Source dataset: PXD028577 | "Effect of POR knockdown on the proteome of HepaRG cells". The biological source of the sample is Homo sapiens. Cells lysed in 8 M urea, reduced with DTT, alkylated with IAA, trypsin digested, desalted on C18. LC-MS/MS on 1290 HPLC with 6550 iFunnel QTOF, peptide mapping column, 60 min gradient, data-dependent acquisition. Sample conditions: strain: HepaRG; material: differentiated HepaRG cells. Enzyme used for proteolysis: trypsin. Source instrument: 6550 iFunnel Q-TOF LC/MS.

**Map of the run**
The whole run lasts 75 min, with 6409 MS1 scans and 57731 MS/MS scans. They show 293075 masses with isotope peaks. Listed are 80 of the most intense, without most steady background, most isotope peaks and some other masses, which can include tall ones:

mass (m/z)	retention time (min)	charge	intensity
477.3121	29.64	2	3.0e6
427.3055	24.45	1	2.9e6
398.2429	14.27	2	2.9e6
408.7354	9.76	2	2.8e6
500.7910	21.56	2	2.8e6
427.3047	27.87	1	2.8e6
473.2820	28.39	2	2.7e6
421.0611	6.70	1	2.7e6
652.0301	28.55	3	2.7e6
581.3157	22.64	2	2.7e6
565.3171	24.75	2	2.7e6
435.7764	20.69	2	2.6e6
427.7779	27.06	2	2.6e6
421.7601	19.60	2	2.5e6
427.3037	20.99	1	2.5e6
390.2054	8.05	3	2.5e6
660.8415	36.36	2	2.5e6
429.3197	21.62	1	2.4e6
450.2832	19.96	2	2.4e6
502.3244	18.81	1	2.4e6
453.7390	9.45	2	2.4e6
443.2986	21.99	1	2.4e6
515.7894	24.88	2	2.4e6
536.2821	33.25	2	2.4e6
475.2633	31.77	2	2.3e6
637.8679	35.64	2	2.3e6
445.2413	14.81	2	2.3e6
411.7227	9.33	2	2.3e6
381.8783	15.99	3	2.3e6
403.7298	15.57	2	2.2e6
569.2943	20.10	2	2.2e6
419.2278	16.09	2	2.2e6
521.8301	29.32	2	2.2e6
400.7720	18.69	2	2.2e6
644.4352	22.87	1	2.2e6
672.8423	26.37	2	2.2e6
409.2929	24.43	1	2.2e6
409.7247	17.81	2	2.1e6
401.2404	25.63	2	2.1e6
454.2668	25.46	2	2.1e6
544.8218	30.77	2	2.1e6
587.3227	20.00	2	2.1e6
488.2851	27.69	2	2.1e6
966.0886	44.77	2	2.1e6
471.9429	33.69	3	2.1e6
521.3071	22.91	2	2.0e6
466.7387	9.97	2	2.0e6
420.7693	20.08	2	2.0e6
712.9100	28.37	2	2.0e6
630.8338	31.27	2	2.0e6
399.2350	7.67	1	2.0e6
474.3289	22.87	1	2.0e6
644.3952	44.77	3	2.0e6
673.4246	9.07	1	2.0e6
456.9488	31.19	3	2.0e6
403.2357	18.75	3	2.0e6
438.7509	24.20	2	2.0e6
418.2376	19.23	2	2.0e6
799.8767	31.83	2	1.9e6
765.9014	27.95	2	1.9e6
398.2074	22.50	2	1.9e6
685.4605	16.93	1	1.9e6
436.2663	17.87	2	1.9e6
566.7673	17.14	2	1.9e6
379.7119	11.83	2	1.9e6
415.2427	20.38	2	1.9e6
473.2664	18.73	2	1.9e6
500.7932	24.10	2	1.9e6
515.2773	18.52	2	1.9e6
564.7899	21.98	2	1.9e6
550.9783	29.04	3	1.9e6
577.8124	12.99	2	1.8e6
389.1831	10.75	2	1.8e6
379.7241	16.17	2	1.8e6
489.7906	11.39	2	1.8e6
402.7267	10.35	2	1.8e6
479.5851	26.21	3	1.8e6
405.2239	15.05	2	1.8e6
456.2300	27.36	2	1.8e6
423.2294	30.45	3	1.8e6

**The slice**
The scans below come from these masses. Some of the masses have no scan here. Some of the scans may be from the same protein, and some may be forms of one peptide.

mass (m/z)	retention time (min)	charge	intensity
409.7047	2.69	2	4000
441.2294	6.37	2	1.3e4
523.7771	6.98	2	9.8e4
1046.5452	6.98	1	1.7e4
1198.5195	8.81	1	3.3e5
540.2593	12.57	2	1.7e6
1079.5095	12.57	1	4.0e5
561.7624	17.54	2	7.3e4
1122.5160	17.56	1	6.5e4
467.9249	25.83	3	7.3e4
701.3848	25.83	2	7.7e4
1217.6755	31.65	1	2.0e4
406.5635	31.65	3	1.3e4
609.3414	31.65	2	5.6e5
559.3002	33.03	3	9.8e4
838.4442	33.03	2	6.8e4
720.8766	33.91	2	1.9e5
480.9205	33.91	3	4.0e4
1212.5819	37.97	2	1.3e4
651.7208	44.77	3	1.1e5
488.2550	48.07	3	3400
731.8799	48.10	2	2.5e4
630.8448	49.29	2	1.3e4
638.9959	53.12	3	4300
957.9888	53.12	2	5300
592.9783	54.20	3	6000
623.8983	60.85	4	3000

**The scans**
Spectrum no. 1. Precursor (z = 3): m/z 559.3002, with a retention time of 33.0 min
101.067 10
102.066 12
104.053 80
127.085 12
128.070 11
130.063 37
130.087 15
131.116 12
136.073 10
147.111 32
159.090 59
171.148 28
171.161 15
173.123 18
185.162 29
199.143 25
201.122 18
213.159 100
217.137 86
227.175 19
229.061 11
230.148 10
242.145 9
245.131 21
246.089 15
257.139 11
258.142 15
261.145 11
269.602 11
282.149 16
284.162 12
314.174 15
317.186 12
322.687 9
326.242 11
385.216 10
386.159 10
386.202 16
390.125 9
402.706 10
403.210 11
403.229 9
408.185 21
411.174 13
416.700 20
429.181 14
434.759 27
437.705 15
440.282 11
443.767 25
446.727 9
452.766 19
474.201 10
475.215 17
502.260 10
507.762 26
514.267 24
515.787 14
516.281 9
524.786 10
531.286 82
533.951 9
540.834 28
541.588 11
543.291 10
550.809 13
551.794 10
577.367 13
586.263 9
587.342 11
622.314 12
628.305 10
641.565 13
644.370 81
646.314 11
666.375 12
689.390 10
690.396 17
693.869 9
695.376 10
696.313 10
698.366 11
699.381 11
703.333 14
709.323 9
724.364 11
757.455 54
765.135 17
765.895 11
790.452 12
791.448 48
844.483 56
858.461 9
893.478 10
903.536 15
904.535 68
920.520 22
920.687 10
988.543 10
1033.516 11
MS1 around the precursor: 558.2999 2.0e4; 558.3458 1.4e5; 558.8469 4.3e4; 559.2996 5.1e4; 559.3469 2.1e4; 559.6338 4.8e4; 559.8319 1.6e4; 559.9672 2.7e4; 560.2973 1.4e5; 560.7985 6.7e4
Marked peaks:
104.053 → immonium M
130.087 → y1-NH3
147.111 → y1
159.090 → immonium W
217.137 → a2
245.131 → b2
258.142 → y2-NH3
314.174 → y5-NH3++
322.687 → y5++
385.216 → y3-H2O
386.202 → y3-NH3
403.229 → y3
408.185 → b6-NH3++
416.700 → b6++
475.215 → b4
507.762 → b8-H2O++
514.267 → y4-NH3
515.787 → y8++
531.286 → y4
628.305 → b5-H2O
644.370 → y5
646.314 → b5
757.455 → y6
844.483 → y7
Peptide: MLETK[Carbamyl]WSLLQQQK [probable, 90%]
Source protein: Keratin, type II cytoskeletal 8 (KRT8, P05787) (or a close relative)

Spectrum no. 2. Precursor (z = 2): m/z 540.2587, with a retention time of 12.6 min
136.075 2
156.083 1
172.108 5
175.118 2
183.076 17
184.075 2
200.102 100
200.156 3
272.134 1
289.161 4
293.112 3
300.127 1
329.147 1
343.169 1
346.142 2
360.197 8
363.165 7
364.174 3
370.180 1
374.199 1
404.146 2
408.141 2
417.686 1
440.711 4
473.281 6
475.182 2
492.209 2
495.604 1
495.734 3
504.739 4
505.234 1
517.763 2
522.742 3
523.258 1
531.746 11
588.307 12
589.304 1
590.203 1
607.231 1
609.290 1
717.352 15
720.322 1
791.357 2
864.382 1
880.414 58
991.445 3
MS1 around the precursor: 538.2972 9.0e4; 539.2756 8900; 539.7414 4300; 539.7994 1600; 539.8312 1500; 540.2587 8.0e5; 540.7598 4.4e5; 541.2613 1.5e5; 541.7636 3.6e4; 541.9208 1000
Marked peaks:
136.075 → immonium Y
172.108 → a2
175.118 → y1
183.076 → b2-NH3
200.102 → b2
272.134 → y2-NH3
289.161 → y2
293.112 → int. YE
343.169 → y3-NH3
346.142 → b3-NH3
360.197 → y3
363.165 → b3
408.141 → int. YED
440.711 → y7++
473.281 → y4
475.182 → b4-NH3
492.209 → b4
495.734 → y8-H2O++
504.739 → y8++
531.746 → p-NH3++
588.307 → y5
590.203 → b5-NH3
607.231 → b5
717.352 → y6
720.322 → b6
791.357 → b7
880.414 → y7
991.445 → y8-NH3
Peptide: AQYEDIANR [confident, 99%]
Source protein: Keratin, type II cytoskeletal 8 (KRT8, P05787) (or a close relative)

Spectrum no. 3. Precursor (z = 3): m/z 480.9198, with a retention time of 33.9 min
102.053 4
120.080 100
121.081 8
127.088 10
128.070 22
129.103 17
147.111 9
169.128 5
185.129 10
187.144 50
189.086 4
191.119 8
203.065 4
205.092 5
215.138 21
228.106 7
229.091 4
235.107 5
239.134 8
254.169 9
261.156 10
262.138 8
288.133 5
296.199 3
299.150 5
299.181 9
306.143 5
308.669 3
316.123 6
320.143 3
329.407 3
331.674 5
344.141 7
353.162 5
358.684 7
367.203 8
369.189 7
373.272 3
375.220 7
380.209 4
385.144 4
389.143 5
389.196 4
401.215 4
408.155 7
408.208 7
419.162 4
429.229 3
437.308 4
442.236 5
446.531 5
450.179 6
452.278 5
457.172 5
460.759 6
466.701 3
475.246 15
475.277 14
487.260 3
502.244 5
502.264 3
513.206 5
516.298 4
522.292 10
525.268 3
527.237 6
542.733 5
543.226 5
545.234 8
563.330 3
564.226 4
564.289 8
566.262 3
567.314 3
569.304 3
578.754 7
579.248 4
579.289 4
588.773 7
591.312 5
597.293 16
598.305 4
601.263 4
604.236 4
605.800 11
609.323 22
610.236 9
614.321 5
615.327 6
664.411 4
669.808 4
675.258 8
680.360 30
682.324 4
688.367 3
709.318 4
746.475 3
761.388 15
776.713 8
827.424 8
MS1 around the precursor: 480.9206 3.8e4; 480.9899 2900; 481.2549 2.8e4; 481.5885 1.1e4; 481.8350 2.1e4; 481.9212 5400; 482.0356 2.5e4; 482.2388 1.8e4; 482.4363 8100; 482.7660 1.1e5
Marked peaks:
120.080 → immonium F
129.103 → y1-H2O
147.111 → y1
187.144 → a2
215.138 → b2
229.091 → int. NN
235.107 → int. SF
261.156 → int. FI
262.138 → y2
288.133 → int. FAS-H2O
299.150 → b5-NH3++
306.143 → int. FAS
331.674 → y6-H2O++
375.220 → y3
408.208 → b7-NH3++
475.246 → p-NH3+++
522.292 → y4
591.312 → y5-H2O
597.293 → b5-NH3
609.323 → y5
614.321 → b5
680.360 → y6
761.388 → b6
827.424 → y7
Peptide: TLNNK[Carbamyl]FASFIDK [probable, 85%]; anything else [unlikely, 15%]
Source protein: Keratin, type II cytoskeletal 8 (KRT8, P05787) (or a close relative)

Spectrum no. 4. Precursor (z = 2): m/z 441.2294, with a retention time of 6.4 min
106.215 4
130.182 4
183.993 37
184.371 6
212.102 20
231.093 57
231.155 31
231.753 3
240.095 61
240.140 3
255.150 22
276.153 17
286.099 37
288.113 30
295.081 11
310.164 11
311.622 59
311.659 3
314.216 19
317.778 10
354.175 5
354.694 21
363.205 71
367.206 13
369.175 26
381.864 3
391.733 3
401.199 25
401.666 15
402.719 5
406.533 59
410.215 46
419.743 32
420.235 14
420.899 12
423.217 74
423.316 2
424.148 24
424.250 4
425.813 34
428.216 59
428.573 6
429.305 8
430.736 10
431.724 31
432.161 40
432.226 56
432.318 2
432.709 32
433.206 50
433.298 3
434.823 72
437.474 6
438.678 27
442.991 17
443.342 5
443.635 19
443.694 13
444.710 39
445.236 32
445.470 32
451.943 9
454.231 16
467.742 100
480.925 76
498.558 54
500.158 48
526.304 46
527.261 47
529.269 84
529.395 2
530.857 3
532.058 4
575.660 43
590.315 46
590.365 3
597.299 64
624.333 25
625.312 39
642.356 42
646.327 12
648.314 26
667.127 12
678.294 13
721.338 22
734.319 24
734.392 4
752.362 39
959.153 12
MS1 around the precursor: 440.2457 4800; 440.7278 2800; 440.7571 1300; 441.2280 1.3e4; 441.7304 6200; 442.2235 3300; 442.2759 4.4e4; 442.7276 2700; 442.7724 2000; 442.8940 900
Marked peaks:
212.102 → a2
240.095 → b2
354.175 → y3-NH3
410.215 → y4-H2O
432.226 → p-H2O++
432.709 → p-NH3++
454.231 → b4
529.269 → y5
642.356 → y6
648.314 → b6
Peptide: [Gln->pyro-Glu]-QQLTGHSK [probable, 90%]
Source protein: Talin-1 (TLN1, Q9Y490)

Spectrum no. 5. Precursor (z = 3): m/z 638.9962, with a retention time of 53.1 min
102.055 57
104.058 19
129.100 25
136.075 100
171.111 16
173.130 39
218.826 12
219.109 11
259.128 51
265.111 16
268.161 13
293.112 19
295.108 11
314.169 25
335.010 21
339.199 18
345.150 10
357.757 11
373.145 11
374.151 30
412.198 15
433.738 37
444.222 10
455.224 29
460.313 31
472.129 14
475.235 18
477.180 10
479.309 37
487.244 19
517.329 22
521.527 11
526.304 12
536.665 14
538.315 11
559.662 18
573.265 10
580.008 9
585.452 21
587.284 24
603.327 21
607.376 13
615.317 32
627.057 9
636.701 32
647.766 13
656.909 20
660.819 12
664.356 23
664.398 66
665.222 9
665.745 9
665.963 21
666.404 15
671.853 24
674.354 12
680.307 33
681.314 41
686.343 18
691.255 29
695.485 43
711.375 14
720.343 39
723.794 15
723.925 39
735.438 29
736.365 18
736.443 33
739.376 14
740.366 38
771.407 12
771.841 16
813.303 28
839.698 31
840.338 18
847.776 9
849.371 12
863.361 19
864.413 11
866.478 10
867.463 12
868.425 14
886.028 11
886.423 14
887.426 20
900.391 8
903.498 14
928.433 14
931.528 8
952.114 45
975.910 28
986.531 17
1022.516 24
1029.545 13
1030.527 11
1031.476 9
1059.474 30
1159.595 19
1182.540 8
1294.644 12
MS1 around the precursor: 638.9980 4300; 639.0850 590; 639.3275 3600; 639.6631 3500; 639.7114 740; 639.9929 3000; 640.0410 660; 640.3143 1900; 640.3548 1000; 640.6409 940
Marked peaks:
102.055 → immonium E
129.100 → y1-H2O
136.075 → immonium Y
173.130 → a2
314.169 → int. LAE
433.738 → y8++
460.313 → y4
517.329 → y5
573.265 → b5
615.317 → y11++
664.398 → y6
671.853 → y12++
686.343 → b6
735.438 → y7
739.376 → b7-H2O
866.478 → y8
868.425 → b8-H2O
886.423 → b8
1029.545 → y9
1031.476 → b9-H2O
Peptide: TVDWALAEYMAFGSLLK [confident, 99%]
Source protein: 2-oxoglutarate dehydrogenase complex component E1 (OGDH, Q02218) (or a close relative)

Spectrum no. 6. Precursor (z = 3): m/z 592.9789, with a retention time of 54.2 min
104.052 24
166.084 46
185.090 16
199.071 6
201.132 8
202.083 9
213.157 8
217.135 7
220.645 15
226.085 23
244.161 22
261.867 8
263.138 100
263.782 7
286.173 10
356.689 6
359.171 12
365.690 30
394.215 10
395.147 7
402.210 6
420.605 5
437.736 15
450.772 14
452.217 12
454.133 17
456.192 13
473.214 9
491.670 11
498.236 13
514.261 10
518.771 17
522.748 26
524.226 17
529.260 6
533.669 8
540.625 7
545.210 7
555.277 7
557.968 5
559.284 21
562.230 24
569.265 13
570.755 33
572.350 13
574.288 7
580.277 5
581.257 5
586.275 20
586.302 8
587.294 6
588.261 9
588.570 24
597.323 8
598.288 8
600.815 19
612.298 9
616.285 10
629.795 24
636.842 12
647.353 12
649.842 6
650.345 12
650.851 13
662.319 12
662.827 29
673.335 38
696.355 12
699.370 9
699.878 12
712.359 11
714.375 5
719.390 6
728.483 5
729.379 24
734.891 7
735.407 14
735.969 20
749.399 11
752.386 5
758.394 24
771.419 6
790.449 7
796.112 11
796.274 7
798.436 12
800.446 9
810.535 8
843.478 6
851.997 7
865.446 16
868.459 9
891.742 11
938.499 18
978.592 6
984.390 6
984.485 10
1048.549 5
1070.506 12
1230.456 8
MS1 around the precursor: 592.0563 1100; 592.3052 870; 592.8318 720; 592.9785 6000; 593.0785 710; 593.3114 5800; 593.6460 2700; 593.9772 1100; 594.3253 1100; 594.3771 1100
Marked peaks:
104.052 → immonium M
166.084 → y1
263.138 → y2
286.173 → int. ATL
359.171 → int. LNM
473.214 → int. NMLN
559.284 → y5-H2O
587.294 → p-NH3+++
598.288 → b7-H2O
616.285 → b7
729.379 → b8
938.499 → b10-H2O
1048.549 → y9
1070.506 → b11-NH3
Peptide: VGASEATLLNMLNISPF [likely, 75%]; anything else [unlikely, 25%]
Source protein: Large ribosomal subunit protein uL10 (RPLP0, P05388) (or a close relative), if the peptide is right

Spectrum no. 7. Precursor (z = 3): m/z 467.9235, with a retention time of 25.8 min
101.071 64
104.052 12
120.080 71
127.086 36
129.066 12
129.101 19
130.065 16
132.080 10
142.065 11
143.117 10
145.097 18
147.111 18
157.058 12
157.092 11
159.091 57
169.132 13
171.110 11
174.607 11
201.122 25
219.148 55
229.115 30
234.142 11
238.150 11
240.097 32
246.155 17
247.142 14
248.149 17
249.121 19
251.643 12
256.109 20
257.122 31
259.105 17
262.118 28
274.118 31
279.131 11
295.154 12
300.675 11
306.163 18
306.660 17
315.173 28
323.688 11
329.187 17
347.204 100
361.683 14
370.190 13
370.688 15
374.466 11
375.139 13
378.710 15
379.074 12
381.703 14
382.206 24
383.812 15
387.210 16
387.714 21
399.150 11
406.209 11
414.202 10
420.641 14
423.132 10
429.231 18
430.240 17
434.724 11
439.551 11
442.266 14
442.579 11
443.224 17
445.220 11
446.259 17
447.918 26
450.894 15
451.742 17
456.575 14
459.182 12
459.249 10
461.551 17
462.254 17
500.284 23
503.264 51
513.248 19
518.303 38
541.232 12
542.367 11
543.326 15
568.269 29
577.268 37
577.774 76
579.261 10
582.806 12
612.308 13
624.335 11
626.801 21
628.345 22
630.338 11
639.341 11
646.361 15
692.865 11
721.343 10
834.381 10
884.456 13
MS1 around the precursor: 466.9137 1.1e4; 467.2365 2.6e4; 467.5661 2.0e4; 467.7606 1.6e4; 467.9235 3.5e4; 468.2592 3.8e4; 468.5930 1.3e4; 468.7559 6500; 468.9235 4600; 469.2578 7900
Marked peaks:
101.071 → immonium Q
159.091 → immonium W
246.155 → y2
256.109 → b2-H2O
274.118 → b2
315.173 → y5-NH3++
323.688 → y5++
329.187 → y3-H2O
347.204 → y3
378.710 → y6-H2O++
387.714 → y6++
442.266 → int. SLLQ
443.224 → y7-NH3++
451.742 → y7++
462.254 → p-NH3+++
500.284 → b4
518.303 → y4
628.345 → b5
646.361 → y5
884.456 → b7
Peptide: WSLLQQQK[Carbamyl]TAR [probable, 90%]
Source protein: Keratin, type II cytoskeletal 8 (KRT8, P05787) (or a close relative)

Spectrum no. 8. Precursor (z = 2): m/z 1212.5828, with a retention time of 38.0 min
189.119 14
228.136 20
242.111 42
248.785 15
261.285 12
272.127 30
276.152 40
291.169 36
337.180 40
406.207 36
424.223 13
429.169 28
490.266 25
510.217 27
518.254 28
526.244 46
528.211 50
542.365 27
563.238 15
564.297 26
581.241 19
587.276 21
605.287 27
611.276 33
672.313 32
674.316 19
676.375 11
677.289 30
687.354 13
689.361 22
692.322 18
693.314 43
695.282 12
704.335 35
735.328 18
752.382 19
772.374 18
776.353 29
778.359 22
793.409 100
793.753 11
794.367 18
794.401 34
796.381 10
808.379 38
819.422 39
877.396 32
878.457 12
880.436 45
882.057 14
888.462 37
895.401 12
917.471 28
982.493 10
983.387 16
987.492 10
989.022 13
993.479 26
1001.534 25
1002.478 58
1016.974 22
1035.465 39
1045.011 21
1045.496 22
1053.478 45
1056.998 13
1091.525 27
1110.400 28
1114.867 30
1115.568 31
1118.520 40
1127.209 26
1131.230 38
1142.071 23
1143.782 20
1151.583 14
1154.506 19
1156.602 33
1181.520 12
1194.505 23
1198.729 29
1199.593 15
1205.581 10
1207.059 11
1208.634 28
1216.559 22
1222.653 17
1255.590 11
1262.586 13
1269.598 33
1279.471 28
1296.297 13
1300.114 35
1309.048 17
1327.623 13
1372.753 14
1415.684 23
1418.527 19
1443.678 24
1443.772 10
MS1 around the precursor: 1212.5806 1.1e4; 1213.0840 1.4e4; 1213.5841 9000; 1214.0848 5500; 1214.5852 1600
Marked peaks:
189.119 → y2
242.111 → int. SPG
272.127 → b3-H2O
276.152 → y3
510.217 → b5
526.244 → y5
563.238 → b6-H2O
605.287 → int. PGLSYS
677.289 → b8-H2O
695.282 → b8
793.409 → y8
808.379 → b9
877.396 → b10-H2O
880.436 → y9
895.401 → b10
1035.465 → b12-H2O
1053.478 → b12
1151.583 → y12
1208.634 → y13
1216.559 → b13
1443.678 → b16
Peptide: TTSGYAGGLSSAYGGLTSPGLSYSLG [probable, 90%]
Source protein: Keratin, type II cytoskeletal 8 (KRT8, P05787) (or a close relative)

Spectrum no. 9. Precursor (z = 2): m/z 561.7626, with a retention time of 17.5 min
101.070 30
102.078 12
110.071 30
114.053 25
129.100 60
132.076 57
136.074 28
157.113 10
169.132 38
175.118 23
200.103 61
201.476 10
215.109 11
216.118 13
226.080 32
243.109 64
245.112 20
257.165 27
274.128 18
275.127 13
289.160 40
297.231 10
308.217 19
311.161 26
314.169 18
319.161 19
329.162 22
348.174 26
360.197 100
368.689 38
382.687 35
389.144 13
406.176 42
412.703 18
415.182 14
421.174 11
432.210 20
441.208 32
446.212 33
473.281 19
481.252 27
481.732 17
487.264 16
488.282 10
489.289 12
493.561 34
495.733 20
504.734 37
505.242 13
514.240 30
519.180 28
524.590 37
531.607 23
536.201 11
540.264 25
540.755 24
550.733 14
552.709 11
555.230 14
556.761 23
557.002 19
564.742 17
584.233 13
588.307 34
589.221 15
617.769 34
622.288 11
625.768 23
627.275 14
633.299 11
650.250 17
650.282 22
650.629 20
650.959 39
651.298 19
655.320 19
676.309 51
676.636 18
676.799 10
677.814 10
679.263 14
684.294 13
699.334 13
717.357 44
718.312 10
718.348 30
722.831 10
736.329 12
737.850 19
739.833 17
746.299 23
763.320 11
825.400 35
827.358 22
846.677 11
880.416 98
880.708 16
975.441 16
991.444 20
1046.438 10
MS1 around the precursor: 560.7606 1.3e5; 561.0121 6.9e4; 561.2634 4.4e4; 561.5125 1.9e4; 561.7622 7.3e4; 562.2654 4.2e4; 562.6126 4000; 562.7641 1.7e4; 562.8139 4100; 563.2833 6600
Relative to scan 2, this peptide measures about 43.01 Da heavier. Recurring here: that scan's y1, y2, y3, y4, y5, y6, y7 and y8++. Moved by the same mass: scan 2's b2 to 243.109, b3 to 406.176, b5 to 650.250, b6 to 763.320.
Marked peaks:
101.070 → immonium Q
136.074 → immonium Y
175.118 → y1
226.080 → b2-NH3
243.109 → b2
289.160 → y2
360.197 → y3
389.144 → b3-NH3
406.176 → b3
473.281 → y4
495.733 → y8-H2O++
504.734 → y8++
536.201 → int. QYED
588.307 → y5
650.250 → b5
699.334 → y6-H2O
717.357 → y6
746.299 → b6-NH3
763.320 → b6
880.416 → y7
991.444 → y8-NH3
Peptide: [Carbamyl]-AQYEDIANR [probable, 85%]; anything else [unlikely, 15%]
Source protein: Keratin, type II cytoskeletal 8 (KRT8, P05787) (or a close relative)

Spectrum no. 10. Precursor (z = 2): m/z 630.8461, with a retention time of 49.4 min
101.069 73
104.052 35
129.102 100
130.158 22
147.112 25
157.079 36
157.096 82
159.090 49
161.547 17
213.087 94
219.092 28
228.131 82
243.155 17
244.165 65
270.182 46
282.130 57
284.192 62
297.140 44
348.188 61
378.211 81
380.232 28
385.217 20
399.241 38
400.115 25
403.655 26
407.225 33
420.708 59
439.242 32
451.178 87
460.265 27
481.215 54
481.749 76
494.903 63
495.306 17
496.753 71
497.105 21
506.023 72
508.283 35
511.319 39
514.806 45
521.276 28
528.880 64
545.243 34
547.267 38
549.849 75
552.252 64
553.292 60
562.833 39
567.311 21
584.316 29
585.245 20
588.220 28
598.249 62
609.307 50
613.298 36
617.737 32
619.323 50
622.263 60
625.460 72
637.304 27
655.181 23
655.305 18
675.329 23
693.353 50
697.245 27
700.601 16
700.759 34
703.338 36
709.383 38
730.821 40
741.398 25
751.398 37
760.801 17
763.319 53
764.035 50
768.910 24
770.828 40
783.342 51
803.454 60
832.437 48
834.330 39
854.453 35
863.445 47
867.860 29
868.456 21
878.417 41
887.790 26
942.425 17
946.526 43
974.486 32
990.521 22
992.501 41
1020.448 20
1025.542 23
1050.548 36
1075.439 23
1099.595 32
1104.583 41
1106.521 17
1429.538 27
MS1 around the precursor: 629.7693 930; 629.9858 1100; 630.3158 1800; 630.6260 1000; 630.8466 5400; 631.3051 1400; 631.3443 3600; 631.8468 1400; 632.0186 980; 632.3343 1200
Marked peaks:
101.069 → immonium Q
129.102 → a1
147.112 → y1
157.096 → b1
244.165 → y2
270.182 → b2
380.232 → b3-H2O
407.225 → y3
511.319 → b4
854.453 → b7
863.445 → y7
974.486 → y8-NH3
1104.583 → y9
Peptide: [Carbamyl]-IIQLLDDYPK [possible, 40%]; anything else [possible, 60%]
Source protein: Large ribosomal subunit protein uL10 (RPLP0, P05388) (or a close relative), if the peptide is right

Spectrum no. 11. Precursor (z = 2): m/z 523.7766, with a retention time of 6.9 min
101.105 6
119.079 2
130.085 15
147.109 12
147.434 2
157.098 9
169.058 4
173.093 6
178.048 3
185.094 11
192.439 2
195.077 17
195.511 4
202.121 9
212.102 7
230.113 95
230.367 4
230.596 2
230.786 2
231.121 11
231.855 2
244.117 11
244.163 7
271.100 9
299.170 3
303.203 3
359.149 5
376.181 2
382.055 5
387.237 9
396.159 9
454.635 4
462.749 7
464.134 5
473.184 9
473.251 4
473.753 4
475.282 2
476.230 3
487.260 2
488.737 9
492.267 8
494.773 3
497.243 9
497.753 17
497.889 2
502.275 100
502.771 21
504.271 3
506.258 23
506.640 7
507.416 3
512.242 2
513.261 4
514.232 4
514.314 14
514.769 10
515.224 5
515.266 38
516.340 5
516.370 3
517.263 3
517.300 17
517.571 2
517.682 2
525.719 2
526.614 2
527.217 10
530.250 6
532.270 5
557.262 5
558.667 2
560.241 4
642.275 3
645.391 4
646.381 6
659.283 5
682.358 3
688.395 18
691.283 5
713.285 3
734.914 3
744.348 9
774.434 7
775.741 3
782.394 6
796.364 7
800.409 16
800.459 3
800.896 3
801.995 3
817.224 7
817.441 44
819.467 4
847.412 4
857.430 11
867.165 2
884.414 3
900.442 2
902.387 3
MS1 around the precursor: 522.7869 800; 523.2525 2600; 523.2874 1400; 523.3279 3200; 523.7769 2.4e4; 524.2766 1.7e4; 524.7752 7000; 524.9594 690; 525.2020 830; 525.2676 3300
Marked peaks:
130.085 → y1-NH3
202.121 → a2
212.102 → b2-H2O
230.113 → b2
359.149 → b3
473.251 → y7++
473.753 → y7++ iso1
512.242 → b4-H2O
514.769 → p-H2O++
515.266 → p-NH3++
517.300 → y4
530.250 → b4
642.275 → b5-NH3
688.395 → y5
800.409 → y6-NH3
817.441 → y6
900.442 → b7
Peptide: TQEK[Carbamyl]EQIK [probable, 85%]; anything else [unlikely, 15%]
Source protein: Keratin, type II cytoskeletal 8 (KRT8, P05787) (or a close relative)

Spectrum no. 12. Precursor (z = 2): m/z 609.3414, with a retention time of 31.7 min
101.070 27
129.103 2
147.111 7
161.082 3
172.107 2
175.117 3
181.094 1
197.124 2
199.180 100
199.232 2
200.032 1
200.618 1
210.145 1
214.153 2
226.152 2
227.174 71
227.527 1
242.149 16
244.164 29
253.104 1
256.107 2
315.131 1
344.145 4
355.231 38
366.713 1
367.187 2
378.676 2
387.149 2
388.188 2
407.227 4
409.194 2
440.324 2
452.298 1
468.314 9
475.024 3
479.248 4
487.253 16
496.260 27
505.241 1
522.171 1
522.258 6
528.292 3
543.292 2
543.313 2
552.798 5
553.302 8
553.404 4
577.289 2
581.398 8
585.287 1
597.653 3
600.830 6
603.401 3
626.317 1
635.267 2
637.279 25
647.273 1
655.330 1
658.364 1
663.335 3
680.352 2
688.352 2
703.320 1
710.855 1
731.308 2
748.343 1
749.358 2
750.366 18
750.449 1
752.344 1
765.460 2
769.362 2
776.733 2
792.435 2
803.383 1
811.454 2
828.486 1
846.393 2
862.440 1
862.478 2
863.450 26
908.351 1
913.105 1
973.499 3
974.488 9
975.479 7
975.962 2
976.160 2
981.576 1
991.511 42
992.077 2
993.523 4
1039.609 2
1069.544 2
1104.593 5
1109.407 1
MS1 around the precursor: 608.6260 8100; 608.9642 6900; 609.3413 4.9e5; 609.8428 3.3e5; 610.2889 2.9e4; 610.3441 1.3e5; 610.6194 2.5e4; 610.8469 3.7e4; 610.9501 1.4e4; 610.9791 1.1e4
Marked peaks:
101.070 → immonium Q
129.103 → y1-H2O
147.111 → y1
199.180 → a2
214.153 → int. IQ-CO
227.174 → b2
242.149 → int. IQ
244.164 → y2
344.145 → int. LDD
355.231 → b3
407.227 → y3
440.324 → a4
468.314 → b4
487.253 → y8-H2O++
496.260 → y8++
522.258 → y4
552.798 → y9++
553.404 → a5
581.398 → b5
600.830 → p-NH3++
637.279 → y5
750.366 → y6
811.454 → b7
863.450 → y7
973.499 → y8-H2O
974.488 → y8-NH3
991.511 → y8
1104.593 → y9
Peptide: IIQLLDDYPK [confident, 99%]
Source protein: Large ribosomal subunit protein uL10 (RPLP0, P05388) (or a close relative)

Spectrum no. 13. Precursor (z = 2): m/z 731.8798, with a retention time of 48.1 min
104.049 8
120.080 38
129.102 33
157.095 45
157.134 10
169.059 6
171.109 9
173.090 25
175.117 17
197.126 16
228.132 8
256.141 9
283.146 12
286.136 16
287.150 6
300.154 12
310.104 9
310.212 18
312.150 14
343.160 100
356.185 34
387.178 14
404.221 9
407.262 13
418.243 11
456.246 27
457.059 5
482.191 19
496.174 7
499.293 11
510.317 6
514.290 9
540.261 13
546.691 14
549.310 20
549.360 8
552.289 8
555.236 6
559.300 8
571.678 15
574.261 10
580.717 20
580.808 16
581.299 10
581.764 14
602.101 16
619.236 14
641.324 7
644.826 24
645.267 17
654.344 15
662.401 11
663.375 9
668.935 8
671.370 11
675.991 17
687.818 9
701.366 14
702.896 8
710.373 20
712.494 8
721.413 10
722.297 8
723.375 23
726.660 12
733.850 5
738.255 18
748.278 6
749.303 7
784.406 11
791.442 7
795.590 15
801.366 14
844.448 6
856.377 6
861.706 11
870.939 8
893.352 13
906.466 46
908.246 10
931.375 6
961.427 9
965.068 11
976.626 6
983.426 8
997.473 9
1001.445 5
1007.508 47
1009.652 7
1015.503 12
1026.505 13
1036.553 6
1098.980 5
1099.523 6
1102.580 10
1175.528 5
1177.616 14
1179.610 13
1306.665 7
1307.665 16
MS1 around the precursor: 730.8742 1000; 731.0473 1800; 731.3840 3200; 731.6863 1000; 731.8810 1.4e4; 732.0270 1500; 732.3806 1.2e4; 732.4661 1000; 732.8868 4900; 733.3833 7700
Marked peaks:
120.080 → immonium F
129.102 → a1
157.095 → b1
175.117 → y1
286.136 → b2
300.154 → int. EGL
343.160 → b3
418.243 → y3-NH3
456.246 → b4
549.310 → y4
552.289 → y9-NH3++
580.808 → y10-NH3++
644.826 → y11-H2O++
662.401 → y5
723.375 → p-NH3++
791.442 → y6
801.366 → b7
906.466 → y7
1007.508 → y8
1102.580 → y9-H2O
1177.616 → y10
1306.665 → y11
Peptide: [Carbamyl]-LEGLTDEINFLR [probable, 90%]
Source protein: Keratin, type II cytoskeletal 8 (KRT8, P05787) (or a close relative)

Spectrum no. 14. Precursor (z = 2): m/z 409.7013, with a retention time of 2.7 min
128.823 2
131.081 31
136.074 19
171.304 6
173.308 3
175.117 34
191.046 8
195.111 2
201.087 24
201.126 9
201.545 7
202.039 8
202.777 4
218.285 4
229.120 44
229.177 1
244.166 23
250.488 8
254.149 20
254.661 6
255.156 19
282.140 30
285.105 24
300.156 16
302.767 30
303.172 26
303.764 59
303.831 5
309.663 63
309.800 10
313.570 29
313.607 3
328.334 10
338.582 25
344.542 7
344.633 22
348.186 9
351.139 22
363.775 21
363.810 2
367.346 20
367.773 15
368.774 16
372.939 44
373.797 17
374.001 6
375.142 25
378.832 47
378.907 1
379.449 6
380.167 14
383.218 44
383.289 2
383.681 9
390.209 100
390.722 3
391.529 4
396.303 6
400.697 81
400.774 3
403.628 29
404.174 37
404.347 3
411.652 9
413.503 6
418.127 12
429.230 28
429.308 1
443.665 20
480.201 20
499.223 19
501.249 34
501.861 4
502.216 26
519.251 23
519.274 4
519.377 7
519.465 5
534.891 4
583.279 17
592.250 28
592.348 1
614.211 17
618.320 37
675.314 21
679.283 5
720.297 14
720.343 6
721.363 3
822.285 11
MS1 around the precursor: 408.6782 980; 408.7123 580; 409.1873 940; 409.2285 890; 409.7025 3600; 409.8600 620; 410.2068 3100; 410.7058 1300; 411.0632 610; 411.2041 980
Marked peaks:
175.117 → y1
201.087 → b2
300.156 → b3
309.663 → y5++
390.209 → y3
400.697 → p-H2O++
519.251 → y4
618.320 → y5
Peptide: EAVESQR [probable, 95%]
Source protein: Alpha-taxilin (TXLNA, P40222)

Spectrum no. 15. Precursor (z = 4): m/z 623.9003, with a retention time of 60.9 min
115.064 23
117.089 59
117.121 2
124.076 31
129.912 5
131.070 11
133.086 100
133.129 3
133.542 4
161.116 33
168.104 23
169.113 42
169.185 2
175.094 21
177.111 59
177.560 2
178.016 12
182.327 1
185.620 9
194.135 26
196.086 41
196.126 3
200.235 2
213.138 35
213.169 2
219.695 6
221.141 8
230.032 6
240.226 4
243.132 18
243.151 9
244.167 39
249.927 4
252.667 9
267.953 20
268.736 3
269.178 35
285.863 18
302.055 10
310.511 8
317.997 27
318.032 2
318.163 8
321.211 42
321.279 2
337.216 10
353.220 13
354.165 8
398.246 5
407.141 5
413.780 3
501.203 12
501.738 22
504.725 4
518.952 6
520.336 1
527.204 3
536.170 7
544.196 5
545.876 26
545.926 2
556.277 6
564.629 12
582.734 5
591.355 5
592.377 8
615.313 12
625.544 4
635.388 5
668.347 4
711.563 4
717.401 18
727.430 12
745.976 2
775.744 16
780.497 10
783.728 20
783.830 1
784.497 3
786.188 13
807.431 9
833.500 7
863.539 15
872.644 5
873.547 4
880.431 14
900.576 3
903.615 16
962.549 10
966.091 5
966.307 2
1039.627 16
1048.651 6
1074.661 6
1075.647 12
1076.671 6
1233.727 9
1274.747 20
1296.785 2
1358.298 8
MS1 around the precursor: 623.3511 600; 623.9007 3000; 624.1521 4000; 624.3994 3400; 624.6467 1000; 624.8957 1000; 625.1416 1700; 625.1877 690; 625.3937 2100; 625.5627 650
Marked peaks: no assignments
Peptide: unassigned

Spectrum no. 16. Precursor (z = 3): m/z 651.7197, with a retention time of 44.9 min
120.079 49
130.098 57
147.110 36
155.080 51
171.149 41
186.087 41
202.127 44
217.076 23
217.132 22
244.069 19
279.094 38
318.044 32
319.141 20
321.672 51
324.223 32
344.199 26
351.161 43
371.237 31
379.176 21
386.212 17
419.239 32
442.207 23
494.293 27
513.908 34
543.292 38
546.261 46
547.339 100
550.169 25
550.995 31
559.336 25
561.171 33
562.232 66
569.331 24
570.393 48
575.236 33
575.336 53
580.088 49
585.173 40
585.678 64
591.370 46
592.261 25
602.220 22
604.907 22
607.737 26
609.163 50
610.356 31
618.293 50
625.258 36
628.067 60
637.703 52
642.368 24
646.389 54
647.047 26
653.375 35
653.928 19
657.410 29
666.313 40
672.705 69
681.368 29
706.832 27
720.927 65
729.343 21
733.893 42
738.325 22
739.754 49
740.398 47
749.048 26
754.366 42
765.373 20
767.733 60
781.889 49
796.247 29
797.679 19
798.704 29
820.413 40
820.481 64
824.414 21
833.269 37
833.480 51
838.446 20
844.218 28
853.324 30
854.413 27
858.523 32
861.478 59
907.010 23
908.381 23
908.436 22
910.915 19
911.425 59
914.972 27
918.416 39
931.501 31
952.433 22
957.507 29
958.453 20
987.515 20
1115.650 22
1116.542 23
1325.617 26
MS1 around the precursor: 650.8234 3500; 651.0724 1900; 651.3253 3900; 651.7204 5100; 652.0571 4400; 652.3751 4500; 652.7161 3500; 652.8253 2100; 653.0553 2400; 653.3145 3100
Marked peaks: no assignments
Peptide: unassigned

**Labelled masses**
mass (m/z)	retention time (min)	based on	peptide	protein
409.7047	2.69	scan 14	EAVESQR	TXLNA
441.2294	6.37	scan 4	[Gln->pyro-Glu]-QQLTGHSK	TLN1
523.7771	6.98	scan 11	TQEK[Carbamyl]EQIK	KRT8 (or a close relative)
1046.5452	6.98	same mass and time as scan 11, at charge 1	TQEK[Carbamyl]EQIK	KRT8 (or a close relative)
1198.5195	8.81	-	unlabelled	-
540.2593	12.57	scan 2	AQYEDIANR	KRT8 (or a close relative)
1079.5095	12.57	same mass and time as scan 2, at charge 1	AQYEDIANR	KRT8 (or a close relative)
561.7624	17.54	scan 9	[Carbamyl]-AQYEDIANR	KRT8 (or a close relative)
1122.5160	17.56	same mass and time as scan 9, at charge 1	[Carbamyl]-AQYEDIANR	KRT8 (or a close relative)
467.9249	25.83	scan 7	WSLLQQQK[Carbamyl]TAR	KRT8 (or a close relative)
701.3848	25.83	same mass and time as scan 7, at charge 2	WSLLQQQK[Carbamyl]TAR	KRT8 (or a close relative)
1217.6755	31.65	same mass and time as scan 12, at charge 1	IIQLLDDYPK	RPLP0 (or a close relative)
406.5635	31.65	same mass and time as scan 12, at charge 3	IIQLLDDYPK	RPLP0 (or a close relative)
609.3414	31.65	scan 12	IIQLLDDYPK	RPLP0 (or a close relative)
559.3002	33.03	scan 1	MLETK[Carbamyl]WSLLQQQK	KRT8 (or a close relative)
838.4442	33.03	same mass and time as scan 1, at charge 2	MLETK[Carbamyl]WSLLQQQK	KRT8 (or a close relative)
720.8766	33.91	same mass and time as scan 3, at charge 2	TLNNK[Carbamyl]FASFIDK	KRT8 (or a close relative)
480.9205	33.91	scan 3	TLNNK[Carbamyl]FASFIDK	KRT8 (or a close relative)
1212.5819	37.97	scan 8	TTSGYAGGLSSAYGGLTSPGLSYSLG	KRT8 (or a close relative)
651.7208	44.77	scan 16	unlabelled	-
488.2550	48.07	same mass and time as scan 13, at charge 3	[Carbamyl]-LEGLTDEINFLR	KRT8 (or a close relative)
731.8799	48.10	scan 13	[Carbamyl]-LEGLTDEINFLR	KRT8 (or a close relative)
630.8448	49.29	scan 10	[Carbamyl]-IIQLLDDYPK (only a guess)	RPLP0 (or a close relative), if the peptide is right
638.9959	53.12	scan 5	TVDWALAEYMAFGSLLK	OGDH (or a close relative)
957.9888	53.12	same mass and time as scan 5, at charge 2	TVDWALAEYMAFGSLLK	OGDH (or a close relative)
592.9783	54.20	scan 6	VGASEATLLNMLNISPF (uncertain)	RPLP0 (or a close relative), if the peptide is right
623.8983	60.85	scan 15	unlabelled	-

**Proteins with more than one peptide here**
- Scans 1, 2, 3, 7, 8, 9, 11 and 13: 7 peptides of Keratin, type II cytoskeletal 8 (KRT8, P05787). These scans cover residues 89-108, 118-133, 214-225, 265-273 and 415-440 of its 483 residues. 2 of the peptides could also come from a close relative.